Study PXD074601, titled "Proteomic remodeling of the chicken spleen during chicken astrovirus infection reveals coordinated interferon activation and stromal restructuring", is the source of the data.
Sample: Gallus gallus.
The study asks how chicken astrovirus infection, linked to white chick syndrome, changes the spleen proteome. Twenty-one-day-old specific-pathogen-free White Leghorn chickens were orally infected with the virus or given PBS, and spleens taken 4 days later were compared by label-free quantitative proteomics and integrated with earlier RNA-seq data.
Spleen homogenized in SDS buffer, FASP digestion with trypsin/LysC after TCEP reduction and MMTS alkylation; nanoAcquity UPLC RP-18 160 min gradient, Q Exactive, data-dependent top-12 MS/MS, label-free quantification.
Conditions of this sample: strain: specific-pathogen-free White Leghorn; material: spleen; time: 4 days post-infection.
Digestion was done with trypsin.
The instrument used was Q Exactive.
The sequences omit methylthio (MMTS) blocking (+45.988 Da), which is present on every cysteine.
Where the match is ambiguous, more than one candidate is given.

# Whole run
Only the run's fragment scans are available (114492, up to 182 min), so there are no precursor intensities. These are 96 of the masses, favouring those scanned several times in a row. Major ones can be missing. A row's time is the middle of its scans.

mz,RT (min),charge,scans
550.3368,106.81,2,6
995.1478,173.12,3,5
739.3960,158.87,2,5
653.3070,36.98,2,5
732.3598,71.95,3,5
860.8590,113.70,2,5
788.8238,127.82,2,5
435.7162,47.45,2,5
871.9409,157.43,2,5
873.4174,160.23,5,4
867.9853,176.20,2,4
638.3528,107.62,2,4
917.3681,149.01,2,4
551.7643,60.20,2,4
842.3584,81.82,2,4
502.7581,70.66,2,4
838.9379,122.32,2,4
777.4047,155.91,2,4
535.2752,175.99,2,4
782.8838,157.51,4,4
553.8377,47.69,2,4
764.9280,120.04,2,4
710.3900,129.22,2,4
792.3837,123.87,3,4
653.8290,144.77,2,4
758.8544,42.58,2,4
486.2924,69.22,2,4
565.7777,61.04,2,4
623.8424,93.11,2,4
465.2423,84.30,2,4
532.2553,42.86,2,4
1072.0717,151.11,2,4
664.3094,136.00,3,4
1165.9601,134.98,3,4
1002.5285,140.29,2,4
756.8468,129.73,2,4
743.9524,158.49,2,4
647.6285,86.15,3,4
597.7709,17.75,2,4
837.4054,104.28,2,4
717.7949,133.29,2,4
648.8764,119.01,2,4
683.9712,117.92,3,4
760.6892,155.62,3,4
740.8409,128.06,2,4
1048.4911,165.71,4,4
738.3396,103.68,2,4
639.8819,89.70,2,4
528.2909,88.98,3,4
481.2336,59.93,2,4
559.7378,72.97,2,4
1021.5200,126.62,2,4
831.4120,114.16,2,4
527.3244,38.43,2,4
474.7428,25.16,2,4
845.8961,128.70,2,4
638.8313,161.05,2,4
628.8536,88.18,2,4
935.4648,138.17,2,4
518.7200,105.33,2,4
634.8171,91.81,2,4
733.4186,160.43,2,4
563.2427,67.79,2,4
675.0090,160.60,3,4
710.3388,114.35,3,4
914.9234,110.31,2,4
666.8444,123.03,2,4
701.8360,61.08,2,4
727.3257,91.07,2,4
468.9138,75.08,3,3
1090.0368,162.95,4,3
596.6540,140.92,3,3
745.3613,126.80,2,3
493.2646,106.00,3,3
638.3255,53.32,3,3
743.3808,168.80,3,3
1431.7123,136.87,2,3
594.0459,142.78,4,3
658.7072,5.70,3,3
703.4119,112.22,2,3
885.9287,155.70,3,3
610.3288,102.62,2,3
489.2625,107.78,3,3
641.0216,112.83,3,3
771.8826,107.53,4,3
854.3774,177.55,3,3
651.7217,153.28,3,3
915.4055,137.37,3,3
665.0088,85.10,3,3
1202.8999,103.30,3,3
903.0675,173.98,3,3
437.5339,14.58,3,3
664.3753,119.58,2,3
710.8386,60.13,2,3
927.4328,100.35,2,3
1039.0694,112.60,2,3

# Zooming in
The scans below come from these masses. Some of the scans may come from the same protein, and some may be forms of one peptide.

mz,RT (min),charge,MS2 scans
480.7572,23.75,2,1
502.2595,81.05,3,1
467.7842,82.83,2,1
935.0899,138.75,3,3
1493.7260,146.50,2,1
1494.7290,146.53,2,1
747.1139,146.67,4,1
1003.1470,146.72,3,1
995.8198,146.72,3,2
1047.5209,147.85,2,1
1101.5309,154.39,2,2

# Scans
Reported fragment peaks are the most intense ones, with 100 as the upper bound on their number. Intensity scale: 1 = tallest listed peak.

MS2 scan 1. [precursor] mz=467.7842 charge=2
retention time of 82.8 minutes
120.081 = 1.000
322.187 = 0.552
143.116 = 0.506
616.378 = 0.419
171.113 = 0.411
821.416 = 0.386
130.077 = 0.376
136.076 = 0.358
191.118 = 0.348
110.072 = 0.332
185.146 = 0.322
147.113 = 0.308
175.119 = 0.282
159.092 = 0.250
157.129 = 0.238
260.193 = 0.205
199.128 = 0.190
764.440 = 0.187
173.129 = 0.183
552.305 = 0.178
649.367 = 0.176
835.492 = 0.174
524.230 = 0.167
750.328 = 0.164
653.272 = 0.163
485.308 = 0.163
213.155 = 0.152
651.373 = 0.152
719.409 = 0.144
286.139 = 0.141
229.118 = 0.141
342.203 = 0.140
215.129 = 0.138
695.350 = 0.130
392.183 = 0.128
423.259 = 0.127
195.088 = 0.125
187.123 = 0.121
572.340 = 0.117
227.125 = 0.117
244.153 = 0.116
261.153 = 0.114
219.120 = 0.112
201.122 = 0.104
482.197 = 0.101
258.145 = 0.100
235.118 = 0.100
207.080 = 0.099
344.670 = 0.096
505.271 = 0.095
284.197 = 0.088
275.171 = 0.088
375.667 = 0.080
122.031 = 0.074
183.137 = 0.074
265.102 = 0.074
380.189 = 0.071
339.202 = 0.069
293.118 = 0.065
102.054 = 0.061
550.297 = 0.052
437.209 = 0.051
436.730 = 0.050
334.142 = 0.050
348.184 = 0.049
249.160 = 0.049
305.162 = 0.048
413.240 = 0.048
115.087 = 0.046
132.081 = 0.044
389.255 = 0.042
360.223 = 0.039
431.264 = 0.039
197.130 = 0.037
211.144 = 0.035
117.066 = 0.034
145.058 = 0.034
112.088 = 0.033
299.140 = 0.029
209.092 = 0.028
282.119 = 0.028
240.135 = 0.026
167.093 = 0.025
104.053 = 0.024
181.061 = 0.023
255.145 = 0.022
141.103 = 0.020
Likeliest peptide: VALVEYIK 0.99
From: Carboxypeptidase M (CPM, E1C041)
Marked peaks: 143.12 is a2, 171.11 is b2, 136.08 is immonium Y, 147.11 is y1, 552.31 is y4, 835.49 is y7, 651.37 is y5, 423.26 is y3, 284.20 is b3, 102.05 is immonium E

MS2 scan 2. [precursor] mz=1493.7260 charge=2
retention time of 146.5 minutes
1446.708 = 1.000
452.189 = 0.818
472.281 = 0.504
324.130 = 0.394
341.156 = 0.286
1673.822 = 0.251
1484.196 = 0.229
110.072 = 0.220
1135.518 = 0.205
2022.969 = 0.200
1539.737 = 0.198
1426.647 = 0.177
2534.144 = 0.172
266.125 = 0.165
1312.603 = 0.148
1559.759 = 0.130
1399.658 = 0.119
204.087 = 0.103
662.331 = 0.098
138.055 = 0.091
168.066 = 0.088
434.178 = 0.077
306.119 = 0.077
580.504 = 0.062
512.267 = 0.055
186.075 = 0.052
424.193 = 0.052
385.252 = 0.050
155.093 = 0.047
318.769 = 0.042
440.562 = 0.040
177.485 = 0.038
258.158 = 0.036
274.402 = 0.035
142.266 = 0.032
Likeliest peptide: ADHQPLTEASYVNIPTIALCNTDSPLR selected as M+1 0.90
From: Small ribosomal subunit protein uS2 (RPSA, P50890)
Marked peaks: 1446.71 is y13, 452.19 is b4, 472.28 is y4, 324.13 is b3, 1673.82 is y15, 1484.20 is p-H2O 2+, 110.07 is immonium H, 1135.52 is y10, 2022.97 is y18, 1539.74 is b14, 1426.65 is b13, 266.13 is int HQ, 1312.60 is b12, 1559.76 is y14, 662.33 is b6, 434.18 is b4-H2O, 306.12 is b3-H2O, 512.27 is int PLTEA, 424.19 is a4, 385.25 is y3

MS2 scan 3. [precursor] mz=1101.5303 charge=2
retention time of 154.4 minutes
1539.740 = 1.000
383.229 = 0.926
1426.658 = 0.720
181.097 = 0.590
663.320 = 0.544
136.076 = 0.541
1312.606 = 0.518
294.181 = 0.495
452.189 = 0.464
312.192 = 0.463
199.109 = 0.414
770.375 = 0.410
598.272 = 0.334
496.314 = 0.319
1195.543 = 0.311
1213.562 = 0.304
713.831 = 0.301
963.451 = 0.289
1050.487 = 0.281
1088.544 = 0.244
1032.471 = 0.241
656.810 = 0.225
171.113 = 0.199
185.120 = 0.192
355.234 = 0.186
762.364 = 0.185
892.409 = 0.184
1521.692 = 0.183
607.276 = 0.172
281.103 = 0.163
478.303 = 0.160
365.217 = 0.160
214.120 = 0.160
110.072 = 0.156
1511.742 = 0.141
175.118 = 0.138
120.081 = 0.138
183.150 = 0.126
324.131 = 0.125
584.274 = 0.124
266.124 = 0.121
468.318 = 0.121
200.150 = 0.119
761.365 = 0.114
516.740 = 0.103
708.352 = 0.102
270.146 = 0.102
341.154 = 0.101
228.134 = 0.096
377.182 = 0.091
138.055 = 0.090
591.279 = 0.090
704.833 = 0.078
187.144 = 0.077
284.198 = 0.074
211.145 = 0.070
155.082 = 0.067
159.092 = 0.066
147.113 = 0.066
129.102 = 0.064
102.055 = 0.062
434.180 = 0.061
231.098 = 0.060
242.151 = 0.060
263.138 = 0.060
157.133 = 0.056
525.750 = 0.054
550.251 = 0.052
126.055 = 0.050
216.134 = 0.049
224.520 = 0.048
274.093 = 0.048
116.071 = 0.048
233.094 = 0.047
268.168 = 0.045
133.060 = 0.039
Likeliest peptide: ADHQPLTEASYVNIPTIALC 0.99
From: Small ribosomal subunit protein uS2 (RPSA, P50890)
Marked peaks: 1539.74 is b14, 383.23 is int PTIA, 1426.66 is b13, 181.10 is int PT-H2O, 663.32 is y6, 136.08 is immonium Y, 1312.61 is b12, 294.18 is int PLT-H2O, 452.19 is b4, 312.19 is int PLT, 199.11 is int PT, 770.38 is b14 2+, 598.27 is b11-H2O 2+, 496.31 is int PTIAL, 1195.54 is b11-H2O, 1213.56 is b11, 713.83 is b13 2+, 963.45 is b9, 1050.49 is b10, 1032.47 is b10-H2O, 656.81 is b12 2+, 171.11 is int PT-CO, 892.41 is b8, 607.28 is b11 2+, 281.10 is y2, 214.12 is int VN, 110.07 is immonium H, 1511.74 is a14, 183.15 is int PL-CO, 324.13 is b3, 266.12 is int HQ, 761.37 is b14-H2O 2+, 516.74 is b10-H2O 2+, 228.13 is int NI, 377.18 is int YVN, 704.83 is b13-H2O 2+, 211.15 is int PL, 102.06 is immonium E, 434.18 is b4-H2O, 231.10 is int TE, 263.14 is int YV, 525.75 is b10 2+

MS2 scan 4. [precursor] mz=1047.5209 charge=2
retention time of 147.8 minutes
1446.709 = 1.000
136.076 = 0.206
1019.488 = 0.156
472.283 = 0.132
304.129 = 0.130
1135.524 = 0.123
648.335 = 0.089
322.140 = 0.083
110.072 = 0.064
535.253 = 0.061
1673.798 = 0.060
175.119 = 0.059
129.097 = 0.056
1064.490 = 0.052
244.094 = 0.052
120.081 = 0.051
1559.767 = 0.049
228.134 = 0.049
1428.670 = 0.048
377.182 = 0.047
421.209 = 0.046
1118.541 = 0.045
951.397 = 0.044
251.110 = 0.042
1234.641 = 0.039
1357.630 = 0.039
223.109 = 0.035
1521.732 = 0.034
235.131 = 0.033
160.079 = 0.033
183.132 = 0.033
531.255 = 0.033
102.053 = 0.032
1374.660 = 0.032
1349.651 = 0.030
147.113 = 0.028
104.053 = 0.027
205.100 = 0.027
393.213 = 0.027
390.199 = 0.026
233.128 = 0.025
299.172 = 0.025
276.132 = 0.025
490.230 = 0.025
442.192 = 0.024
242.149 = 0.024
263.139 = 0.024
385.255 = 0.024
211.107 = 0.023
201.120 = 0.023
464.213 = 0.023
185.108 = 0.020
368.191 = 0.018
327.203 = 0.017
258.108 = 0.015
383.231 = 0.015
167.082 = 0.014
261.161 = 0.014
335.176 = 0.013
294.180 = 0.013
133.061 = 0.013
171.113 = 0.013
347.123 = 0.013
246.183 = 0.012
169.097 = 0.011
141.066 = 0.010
Likeliest peptide: ASYVNIPTIALCNTDSPLR 0.99
From: Small ribosomal subunit protein uS2 (RPSA, P50890)
Marked peaks: 1446.71 is y13, 136.08 is immonium Y, 472.28 is y4, 304.13 is b3-H2O, 1135.52 is y10, 648.34 is b6, 322.14 is b3, 535.25 is b5, 175.12 is y1, 1064.49 is y9, 228.13 is int NI, 377.18 is int YVN, 421.21 is b4, 951.40 is y8, 1349.65 is y12, 393.21 is a4, 263.14 is int YV, 385.26 is y3, 464.21 is int SYVN, 327.20 is int VNI, 383.23 is int PTIA, 141.07 is b2-H2O

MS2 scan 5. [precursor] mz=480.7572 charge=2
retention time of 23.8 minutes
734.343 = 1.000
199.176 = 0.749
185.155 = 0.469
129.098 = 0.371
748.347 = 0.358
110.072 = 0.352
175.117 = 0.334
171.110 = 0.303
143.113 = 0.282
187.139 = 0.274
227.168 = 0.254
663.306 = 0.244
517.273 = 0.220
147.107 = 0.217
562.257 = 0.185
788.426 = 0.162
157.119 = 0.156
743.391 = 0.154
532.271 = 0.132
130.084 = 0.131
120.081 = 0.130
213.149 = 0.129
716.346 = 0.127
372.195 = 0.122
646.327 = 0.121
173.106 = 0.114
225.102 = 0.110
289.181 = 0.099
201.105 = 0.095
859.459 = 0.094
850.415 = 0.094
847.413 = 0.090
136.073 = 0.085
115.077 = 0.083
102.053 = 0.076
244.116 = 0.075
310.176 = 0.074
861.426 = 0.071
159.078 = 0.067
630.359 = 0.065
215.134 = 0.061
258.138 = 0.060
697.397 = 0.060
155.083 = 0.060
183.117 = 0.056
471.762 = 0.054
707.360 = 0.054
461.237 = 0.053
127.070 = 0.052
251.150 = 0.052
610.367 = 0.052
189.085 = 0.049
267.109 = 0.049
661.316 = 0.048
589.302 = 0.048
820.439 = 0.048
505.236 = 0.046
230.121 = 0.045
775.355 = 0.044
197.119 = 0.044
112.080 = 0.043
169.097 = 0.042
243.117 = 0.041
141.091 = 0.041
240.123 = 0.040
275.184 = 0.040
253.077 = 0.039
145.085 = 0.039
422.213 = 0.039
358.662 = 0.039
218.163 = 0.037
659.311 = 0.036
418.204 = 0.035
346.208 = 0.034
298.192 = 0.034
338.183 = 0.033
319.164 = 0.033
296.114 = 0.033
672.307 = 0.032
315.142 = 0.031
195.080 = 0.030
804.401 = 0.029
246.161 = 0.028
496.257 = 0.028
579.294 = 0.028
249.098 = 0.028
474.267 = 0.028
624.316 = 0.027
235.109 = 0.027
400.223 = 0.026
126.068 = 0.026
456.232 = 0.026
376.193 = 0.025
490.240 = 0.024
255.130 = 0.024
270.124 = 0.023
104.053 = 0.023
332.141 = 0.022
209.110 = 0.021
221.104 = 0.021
Likeliest peptide: LIATGSQDR 0.99
From: U3 small nucleolar RNA-associated protein 13 C-terminal domain-containing protein (RCJMB04_2i1, Q5ZMD3)
Marked peaks: 734.34 is y7, 175.12 is y1, 663.31 is y6, 562.26 is y5, 244.12 is y4-H2O 2+, 505.24 is y4, 418.20 is y3

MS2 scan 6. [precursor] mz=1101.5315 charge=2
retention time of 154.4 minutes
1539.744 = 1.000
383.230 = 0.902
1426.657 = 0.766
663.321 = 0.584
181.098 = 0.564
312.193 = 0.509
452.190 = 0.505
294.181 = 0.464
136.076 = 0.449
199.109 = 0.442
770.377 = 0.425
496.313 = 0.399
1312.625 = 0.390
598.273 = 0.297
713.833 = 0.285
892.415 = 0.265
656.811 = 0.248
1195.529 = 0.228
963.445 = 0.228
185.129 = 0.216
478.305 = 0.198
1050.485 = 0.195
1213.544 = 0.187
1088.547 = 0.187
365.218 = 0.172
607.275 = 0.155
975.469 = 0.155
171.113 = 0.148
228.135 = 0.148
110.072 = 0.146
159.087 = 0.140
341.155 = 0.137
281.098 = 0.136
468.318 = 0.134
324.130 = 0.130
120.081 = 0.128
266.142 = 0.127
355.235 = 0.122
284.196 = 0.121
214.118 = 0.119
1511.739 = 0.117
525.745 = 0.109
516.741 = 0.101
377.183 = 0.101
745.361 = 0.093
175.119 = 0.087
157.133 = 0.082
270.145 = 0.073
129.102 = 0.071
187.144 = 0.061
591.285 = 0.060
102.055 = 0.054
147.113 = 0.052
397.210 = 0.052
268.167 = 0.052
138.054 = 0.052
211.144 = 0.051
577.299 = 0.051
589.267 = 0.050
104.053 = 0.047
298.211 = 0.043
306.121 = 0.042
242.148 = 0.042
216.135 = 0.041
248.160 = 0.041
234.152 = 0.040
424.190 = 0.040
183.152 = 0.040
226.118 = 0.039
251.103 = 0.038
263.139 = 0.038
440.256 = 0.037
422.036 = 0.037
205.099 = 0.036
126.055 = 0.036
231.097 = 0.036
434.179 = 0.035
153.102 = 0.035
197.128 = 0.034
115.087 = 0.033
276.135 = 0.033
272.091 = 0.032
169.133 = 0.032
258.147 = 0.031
Same precursor as scan 3 and at about the same time. Recurring here: that scan's b12, b12 2+, b13, b13 2+, b14, b14 2+, y2 and y6.
Likeliest peptide: ADHQPLTEASYVNIPTIALC 0.99
From: Small ribosomal subunit protein uS2 (RPSA, P50890)
Marked peaks: 1539.74 is b14, 383.23 is int PTIA, 1426.66 is b13, 663.32 is y6, 181.10 is int PT-H2O, 312.19 is int PLT, 452.19 is b4, 294.18 is int PLT-H2O, 136.08 is immonium Y, 199.11 is int PT, 770.38 is b14 2+, 496.31 is int PTIAL, 1312.63 is b12, 598.27 is b11-H2O 2+, 713.83 is b13 2+, 892.42 is b8, 656.81 is b12 2+, 1195.53 is b11-H2O, 963.45 is b9, 185.13 is int IA, 1050.49 is b10, 1213.54 is b11, 607.28 is b11 2+, 171.11 is int PT-CO, 228.14 is int NI, 110.07 is immonium H, 281.10 is y2, 324.13 is b3, 214.12 is int VN, 1511.74 is a14, 525.75 is b10 2+, 516.74 is b10-H2O 2+, 377.18 is int YVN, 745.36 is b7-H2O, 157.13 is int IA-CO, 102.06 is immonium E, 211.14 is int PL, 298.21 is int IAL, 306.12 is b3-H2O, 424.19 is a4, 226.12 is int QP, 251.10 is int SY, 263.14 is int YV, 231.10 is int TE, 434.18 is b4-H2O

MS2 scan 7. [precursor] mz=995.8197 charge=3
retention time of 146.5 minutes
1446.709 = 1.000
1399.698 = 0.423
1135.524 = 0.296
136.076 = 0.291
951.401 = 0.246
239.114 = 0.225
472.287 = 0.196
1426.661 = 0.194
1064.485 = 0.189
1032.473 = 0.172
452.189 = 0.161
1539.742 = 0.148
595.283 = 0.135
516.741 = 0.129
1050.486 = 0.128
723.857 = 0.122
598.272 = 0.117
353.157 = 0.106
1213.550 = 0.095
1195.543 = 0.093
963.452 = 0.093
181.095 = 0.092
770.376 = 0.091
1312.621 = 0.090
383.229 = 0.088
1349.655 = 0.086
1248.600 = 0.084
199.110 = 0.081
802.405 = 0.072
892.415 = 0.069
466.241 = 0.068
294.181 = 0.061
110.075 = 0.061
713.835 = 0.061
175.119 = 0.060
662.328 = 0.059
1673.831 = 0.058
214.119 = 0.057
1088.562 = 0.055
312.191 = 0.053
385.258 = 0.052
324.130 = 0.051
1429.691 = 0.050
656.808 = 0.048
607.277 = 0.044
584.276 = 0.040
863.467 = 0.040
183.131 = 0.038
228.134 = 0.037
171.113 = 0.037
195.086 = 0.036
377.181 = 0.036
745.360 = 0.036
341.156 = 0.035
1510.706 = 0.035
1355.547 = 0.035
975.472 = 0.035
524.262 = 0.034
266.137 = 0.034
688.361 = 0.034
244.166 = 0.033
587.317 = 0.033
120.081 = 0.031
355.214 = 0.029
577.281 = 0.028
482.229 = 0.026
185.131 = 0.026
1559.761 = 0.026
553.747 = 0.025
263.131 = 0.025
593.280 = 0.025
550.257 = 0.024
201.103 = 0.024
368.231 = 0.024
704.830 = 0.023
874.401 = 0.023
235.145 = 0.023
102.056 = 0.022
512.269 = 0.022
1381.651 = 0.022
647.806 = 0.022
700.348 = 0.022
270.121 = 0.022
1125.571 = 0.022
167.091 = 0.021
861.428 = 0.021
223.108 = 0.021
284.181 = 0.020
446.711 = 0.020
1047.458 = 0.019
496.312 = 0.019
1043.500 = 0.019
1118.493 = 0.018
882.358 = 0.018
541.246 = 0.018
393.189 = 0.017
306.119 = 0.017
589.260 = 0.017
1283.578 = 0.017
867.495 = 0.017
Relative to scan 6, the neutral mass is about 783.39 Da heavier. The peaks in common include that scan's b11, b11 2+, b12, b12 2+, b13, b13 2+, b14 and b14 2+. Moved by the same mass: that scan's y2 to 1064.49 (y9 here), y6 to 1446.71 (y13 here).
Likeliest peptide: ADHQPLTEASYVNIPTIALCNTDSPLR 0.99
From: Small ribosomal subunit protein uS2 (RPSA, P50890)
Marked peaks: 1446.71 is y13, 1135.52 is y10, 136.08 is immonium Y, 951.40 is y8, 472.29 is y4, 1426.66 is b13, 1064.49 is y9, 1032.47 is b10-H2O, 452.19 is b4, 1539.74 is b14, 516.74 is b10-H2O 2+, 1050.49 is b10, 723.86 is y13 2+, 598.27 is b11-H2O 2+, 1213.55 is b11, 1195.54 is b11-H2O, 963.45 is b9, 770.38 is b14 2+, 1312.62 is b12, 383.23 is int PTIA, 1349.66 is y12, 1248.60 is y11, 802.41 is y7, 892.42 is b8, 294.18 is int PLT-H2O, 713.84 is b13 2+, 175.12 is y1, 662.33 is b6, 1673.83 is y15, 214.12 is int VN, 312.19 is int PLT, 385.26 is y3, 324.13 is b3, 1429.69 is y13-NH3, 656.81 is b12 2+, 607.28 is b11 2+, 228.13 is y4-NH3 2+, 377.18 is int YVN, 745.36 is b7-H2O, 688.36 is y6, 587.32 is y5, 482.23 is b9 2+, 368.23 is y3-NH3, 704.83 is b13-H2O 2+, 874.40 is b8-H2O, 102.06 is immonium E, 512.27 is int PLTEA, 647.81 is b12-H2O 2+, 446.71 is b8 2+, 1047.46 is y9-NH3, 496.31 is int PTIAL, 1118.49 is y10-NH3, 393.19 is y7-NH3 2+, 306.12 is b3-H2O

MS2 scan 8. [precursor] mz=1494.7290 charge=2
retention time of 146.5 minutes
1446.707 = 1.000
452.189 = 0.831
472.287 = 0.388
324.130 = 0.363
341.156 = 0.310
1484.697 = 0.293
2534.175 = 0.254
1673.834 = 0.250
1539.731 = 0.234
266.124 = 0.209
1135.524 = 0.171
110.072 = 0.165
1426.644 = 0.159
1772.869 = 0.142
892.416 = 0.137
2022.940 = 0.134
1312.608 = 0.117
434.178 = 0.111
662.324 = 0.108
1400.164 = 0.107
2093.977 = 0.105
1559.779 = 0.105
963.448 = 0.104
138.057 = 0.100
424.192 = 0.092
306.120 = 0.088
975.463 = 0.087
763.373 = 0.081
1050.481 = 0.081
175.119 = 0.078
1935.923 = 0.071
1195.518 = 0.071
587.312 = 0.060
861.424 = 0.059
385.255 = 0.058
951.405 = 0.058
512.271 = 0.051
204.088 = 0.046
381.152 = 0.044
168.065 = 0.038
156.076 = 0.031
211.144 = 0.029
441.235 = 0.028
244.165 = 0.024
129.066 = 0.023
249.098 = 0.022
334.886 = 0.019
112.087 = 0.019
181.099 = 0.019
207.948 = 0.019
Likeliest peptide: ADHQPLTEASYVNIPTIALCNTDSPLR selected as M+3 0.99
From: Small ribosomal subunit protein uS2 (RPSA, P50890)
Marked peaks: 1446.71 is y13, 452.19 is b4, 472.29 is y4, 324.13 is b3, 1484.70 is p-NH3 2+, 1673.83 is y15, 1539.73 is b14, 266.12 is int HQ, 1135.52 is y10, 110.07 is immonium H, 1426.64 is b13, 892.42 is b8, 1312.61 is b12, 434.18 is b4-H2O, 662.32 is b6, 1559.78 is y14, 963.45 is b9, 424.19 is a4, 306.12 is b3-H2O, 763.37 is b7, 1050.48 is b10, 175.12 is y1, 1195.52 is b11-H2O, 587.31 is y5, 385.26 is y3, 951.41 is y8, 512.27 is int PLTEA, 381.15 is int DHQ, 211.14 is int PL, 441.24 is int PLTE, 112.09 is immonium R-NH3

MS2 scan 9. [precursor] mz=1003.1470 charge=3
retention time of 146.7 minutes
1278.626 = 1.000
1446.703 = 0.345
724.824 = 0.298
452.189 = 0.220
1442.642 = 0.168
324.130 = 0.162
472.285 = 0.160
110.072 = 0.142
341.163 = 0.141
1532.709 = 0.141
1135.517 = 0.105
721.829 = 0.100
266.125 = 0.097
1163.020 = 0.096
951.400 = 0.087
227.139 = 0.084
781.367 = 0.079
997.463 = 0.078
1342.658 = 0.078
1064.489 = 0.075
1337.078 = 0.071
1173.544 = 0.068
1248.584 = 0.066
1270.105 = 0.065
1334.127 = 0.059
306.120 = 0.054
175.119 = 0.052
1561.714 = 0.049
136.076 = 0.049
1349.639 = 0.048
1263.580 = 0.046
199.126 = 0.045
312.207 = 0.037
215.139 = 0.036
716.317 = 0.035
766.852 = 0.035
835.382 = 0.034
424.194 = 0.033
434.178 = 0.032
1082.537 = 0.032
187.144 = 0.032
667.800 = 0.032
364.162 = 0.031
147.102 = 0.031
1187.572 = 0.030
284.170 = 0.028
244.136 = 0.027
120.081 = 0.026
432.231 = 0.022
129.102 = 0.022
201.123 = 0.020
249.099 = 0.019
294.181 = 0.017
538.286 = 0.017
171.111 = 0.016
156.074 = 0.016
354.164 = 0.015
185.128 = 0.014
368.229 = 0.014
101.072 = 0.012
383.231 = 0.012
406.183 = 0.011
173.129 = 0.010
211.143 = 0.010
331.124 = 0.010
Against scan 7, the neutral mass is about 21.98 Da heavier. Shared peaks include scan 7's y1, y4, y8, y9, y10, y11, y12 and y13. Moved by the same mass, divided by the ion's charge: scan 7's b12 2+ to 667.80, b13 2+ to 724.82, b14 to 1561.71, b14 2+ to 781.37.
Likeliest peptide: ADHQPLTEASYVNIPTIALCNTDSPLR with a sodium ion in place of a proton (+21.982 Da); the site is not settled 0.90
From: Small ribosomal subunit protein uS2 (RPSA, P50890)
Marked peaks: 1278.63 is y23 2+, 1446.70 is y13, 724.82 is b13 2+, 452.19 is b4, 324.13 is b3, 472.29 is y4, 110.07 is immonium H, 1135.52 is y10, 266.13 is int HQ, 951.40 is y8, 781.37 is b14 2+, 997.46 is p-NH3 3+, 1342.66 is y24 2+, 1064.49 is y9, 1173.54 is y21 2+, 1248.58 is y11, 1270.11 is y23-NH3 2+, 1334.13 is y24-NH3 2+, 306.12 is b3-H2O, 175.12 is y1, 1561.71 is b14, 136.08 is immonium Y, 1349.64 is y12, 215.14 is int LT, 716.32 is b13-NH3 2+, 424.19 is a4, 434.18 is b4-H2O, 187.14 is int LT-CO, 667.80 is b12 2+, 185.13 is int IA, 368.23 is y3-NH3, 101.07 is immonium Q, 383.23 is int PTIA, 211.14 is int PL, 331.12 is int NTD

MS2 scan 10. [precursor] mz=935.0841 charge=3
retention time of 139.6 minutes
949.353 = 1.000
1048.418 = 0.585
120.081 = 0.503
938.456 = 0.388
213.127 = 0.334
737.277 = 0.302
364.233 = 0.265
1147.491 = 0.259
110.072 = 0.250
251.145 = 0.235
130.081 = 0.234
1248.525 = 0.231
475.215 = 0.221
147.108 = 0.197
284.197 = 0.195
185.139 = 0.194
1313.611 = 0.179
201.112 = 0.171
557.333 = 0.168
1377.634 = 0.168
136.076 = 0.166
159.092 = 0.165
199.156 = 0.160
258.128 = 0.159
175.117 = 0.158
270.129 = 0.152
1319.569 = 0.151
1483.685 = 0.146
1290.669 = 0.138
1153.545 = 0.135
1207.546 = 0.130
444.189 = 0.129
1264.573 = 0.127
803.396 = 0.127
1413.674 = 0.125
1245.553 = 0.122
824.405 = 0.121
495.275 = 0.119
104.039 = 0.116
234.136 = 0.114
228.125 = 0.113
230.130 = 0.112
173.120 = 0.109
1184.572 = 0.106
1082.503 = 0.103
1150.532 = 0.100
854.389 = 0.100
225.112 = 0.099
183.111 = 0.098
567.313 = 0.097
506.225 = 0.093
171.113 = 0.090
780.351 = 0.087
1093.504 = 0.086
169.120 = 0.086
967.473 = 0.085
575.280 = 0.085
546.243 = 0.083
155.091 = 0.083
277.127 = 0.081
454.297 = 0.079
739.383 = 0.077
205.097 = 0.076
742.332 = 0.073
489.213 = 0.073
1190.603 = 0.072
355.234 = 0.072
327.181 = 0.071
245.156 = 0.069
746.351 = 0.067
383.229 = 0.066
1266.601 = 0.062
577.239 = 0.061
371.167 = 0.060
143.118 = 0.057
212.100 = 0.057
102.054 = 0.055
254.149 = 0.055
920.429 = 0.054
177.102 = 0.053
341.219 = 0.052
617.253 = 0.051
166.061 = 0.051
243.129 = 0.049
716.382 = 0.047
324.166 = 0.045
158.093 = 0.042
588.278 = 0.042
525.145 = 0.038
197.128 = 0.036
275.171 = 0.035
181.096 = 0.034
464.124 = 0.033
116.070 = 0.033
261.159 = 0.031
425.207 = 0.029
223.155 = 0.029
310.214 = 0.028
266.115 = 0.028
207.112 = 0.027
Likeliest peptide: IHIMPTMNPDGFEATVVPDCYYSR selected as M+1 0.99
From: Carboxypeptidase M (CPM, E1C041)
Marked peaks: 949.35 is y7, 1048.42 is y8, 120.08 is immonium F, 938.46 is b8, 737.28 is y5, 364.23 is b3, 1147.49 is y9, 110.07 is immonium H, 1248.53 is y10, 136.08 is immonium Y, 175.12 is y1, 1319.57 is y11, 1483.69 is b13, 1207.55 is b11, 444.19 is int PTMN, 824.41 is b7, 495.28 is b4, 1150.53 is b10, 967.47 is b18-NH3 2+, 205.10 is int GF, 742.33 is b13 2+, 212.10 is int NP, 102.05 is immonium E, 177.10 is int GF-CO, 617.25 is int PDGFEA, 158.09 is y1-NH3, 588.28 is y4, 525.15 is int PDCY, 197.13 is int VP, 425.21 is y3, 223.16 is a2

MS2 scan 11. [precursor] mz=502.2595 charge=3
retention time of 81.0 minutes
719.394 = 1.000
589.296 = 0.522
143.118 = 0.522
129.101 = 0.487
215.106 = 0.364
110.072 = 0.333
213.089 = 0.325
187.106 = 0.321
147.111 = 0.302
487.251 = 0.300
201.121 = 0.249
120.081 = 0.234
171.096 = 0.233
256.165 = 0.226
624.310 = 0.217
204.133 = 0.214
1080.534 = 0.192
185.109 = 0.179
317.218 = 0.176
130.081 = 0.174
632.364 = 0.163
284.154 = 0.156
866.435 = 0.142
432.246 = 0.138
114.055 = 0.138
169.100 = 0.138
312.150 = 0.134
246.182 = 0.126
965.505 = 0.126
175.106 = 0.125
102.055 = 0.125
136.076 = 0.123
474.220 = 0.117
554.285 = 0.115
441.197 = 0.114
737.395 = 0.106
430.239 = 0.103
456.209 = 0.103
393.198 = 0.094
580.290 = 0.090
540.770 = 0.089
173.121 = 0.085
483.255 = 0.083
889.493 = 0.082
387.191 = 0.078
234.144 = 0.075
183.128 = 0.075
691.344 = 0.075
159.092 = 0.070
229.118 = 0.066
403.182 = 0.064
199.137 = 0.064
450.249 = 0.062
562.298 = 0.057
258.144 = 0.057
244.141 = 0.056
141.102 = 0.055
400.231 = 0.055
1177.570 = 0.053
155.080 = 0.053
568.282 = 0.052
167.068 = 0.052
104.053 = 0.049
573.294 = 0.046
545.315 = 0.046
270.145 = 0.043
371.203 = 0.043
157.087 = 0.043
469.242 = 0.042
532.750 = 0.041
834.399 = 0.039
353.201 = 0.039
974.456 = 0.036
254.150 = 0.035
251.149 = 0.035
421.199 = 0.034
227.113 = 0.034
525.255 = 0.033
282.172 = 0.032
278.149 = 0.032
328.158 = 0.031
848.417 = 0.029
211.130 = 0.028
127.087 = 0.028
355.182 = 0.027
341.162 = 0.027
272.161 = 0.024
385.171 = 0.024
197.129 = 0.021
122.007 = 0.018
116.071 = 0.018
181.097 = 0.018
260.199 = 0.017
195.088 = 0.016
Likeliest peptide: VDIPDNTANFSALK 0.45
From: Carboxypeptidase M (CPM, E1C041), if the peptide is right
Marked peaks: 589.30 is y11 2+, 129.10 is y1-H2O, 215.11 is b2, 187.11 is a2, 147.11 is y1, 201.12 is y4-NH3 2+, 120.08 is immonium F, 1080.53 is y10, 965.51 is y9, 441.20 is int DIPD, 393.20 is y11 3+, 580.29 is y11-H2O 2+, 540.77 is y10 2+, 483.26 is y9 2+, 1177.57 is y11, 254.15 is int SAL-H2O, 272.16 is int SAL, 260.20 is y2

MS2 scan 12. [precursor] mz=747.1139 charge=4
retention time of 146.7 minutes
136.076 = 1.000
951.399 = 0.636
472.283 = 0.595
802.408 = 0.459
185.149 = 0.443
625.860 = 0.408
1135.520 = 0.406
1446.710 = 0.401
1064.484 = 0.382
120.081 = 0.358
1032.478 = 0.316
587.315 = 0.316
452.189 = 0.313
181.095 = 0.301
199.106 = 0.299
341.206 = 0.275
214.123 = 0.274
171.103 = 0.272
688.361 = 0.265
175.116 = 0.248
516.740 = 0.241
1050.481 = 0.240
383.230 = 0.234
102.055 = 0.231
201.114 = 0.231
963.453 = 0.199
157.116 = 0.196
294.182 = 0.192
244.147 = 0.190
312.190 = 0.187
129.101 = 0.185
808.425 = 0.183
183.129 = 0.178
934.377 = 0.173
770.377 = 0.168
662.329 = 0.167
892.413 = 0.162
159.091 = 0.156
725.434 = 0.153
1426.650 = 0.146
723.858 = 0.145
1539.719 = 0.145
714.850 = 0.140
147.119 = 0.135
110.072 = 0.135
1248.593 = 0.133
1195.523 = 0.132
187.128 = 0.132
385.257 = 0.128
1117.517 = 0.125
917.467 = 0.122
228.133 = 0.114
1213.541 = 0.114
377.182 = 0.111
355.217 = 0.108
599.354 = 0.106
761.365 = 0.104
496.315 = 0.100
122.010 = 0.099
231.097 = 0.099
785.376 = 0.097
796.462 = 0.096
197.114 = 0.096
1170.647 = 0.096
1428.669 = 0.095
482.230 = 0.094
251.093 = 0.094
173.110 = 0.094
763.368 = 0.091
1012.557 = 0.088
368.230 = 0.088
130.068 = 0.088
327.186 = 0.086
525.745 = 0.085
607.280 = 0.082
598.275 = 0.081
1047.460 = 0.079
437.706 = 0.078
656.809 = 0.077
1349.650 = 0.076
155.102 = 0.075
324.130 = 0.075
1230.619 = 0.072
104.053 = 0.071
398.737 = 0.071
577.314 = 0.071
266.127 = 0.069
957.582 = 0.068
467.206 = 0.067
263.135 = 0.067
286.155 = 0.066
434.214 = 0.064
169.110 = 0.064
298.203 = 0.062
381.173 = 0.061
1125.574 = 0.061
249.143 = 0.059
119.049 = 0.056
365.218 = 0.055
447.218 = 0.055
Same neutral mass as scan 7, in a different charge state and at about the same time. The peaks in common include scan 7's y7, y8, y9, y10, y11, y12, y13 and y13 2+.
Likeliest peptide: ADHQPLTEASYVNIPTIALCNTDSPLR 0.99
From: Small ribosomal subunit protein uS2 (RPSA, P50890)
Marked peaks: 136.08 is immonium Y, 951.40 is y8, 472.28 is y4, 802.41 is y7, 1135.52 is y10, 1446.71 is y13, 1064.48 is y9, 1032.48 is b10-H2O, 587.32 is y5, 452.19 is b4, 181.10 is int PT-H2O, 199.11 is int PT, 688.36 is y6, 175.12 is y1, 516.74 is b10-H2O 2+, 1050.48 is b10, 383.23 is int PTIA, 102.06 is immonium E, 963.45 is b9, 294.18 is int PLT-H2O, 312.19 is int PLT, 934.38 is y8-NH3, 770.38 is b14 2+, 662.33 is b6, 892.41 is b8, 1426.65 is b13, 723.86 is y13 2+, 1539.72 is b14, 714.85 is y13-H2O 2+, 110.07 is immonium H, 1248.59 is y11, 1195.52 is b11-H2O, 385.26 is y3, 1117.52 is y10-H2O, 917.47 is b17-NH3 2+, 228.13 is y4-NH3 2+, 1213.54 is b11, 377.18 is int YVN, 761.37 is b14-H2O 2+, 496.32 is int PTIAL, 231.10 is int TE, 785.38 is y7-NH3, 1428.67 is y13-H2O, 482.23 is b9 2+, 763.37 is b7, 368.23 is y3-NH3, 525.75 is b10 2+, 607.28 is b11 2+, 598.28 is b11-H2O 2+, 1047.46 is y9-NH3, 437.71 is b8-H2O 2+, 656.81 is b12 2+, 1349.65 is y12, 324.13 is b3, 467.21 is y8-H2O 2+

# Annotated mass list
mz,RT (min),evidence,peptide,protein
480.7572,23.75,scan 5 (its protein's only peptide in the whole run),LIATGSQDR,U3 small nucleolar RNA-associated protein 13 C-terminal domain-containing protein (Q5ZMD3) (rests on one peptide)
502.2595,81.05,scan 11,VDIPDNTANFSALK (only a guess),"CPM, if the peptide is right"
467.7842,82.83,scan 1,VALVEYIK,CPM
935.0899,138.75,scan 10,IHIMPTMNPDGFEATVVPDCYYSR selected as M+1,CPM
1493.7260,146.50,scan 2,ADHQPLTEASYVNIPTIALCNTDSPLR selected as M+1,RPSA
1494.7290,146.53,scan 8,ADHQPLTEASYVNIPTIALCNTDSPLR selected as M+3,RPSA
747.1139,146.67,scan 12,ADHQPLTEASYVNIPTIALCNTDSPLR,RPSA
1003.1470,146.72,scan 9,"ADHQPLTEASYVNIPTIALCNTDSPLR plus a sodium ion in place of a proton (+21.982 Da), site not determined",RPSA
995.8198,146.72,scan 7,ADHQPLTEASYVNIPTIALCNTDSPLR,RPSA
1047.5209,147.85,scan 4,ASYVNIPTIALCNTDSPLR,RPSA
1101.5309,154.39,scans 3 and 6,ADHQPLTEASYVNIPTIALC,RPSA

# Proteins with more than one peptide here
- Scans 1 and 10: 2 peptides of Carboxypeptidase M (CPM, E1C041). These scans cover residues 122-145 and 305-312 of its 443 residues. Scan 11 may belong here too.
- Scans 2, 3, 4, 6, 7, 8, 9 and 12: 3 peptides of Small ribosomal subunit protein uS2 (RPSA, P50890). These scans cover residues 129-155 of its 296 residues.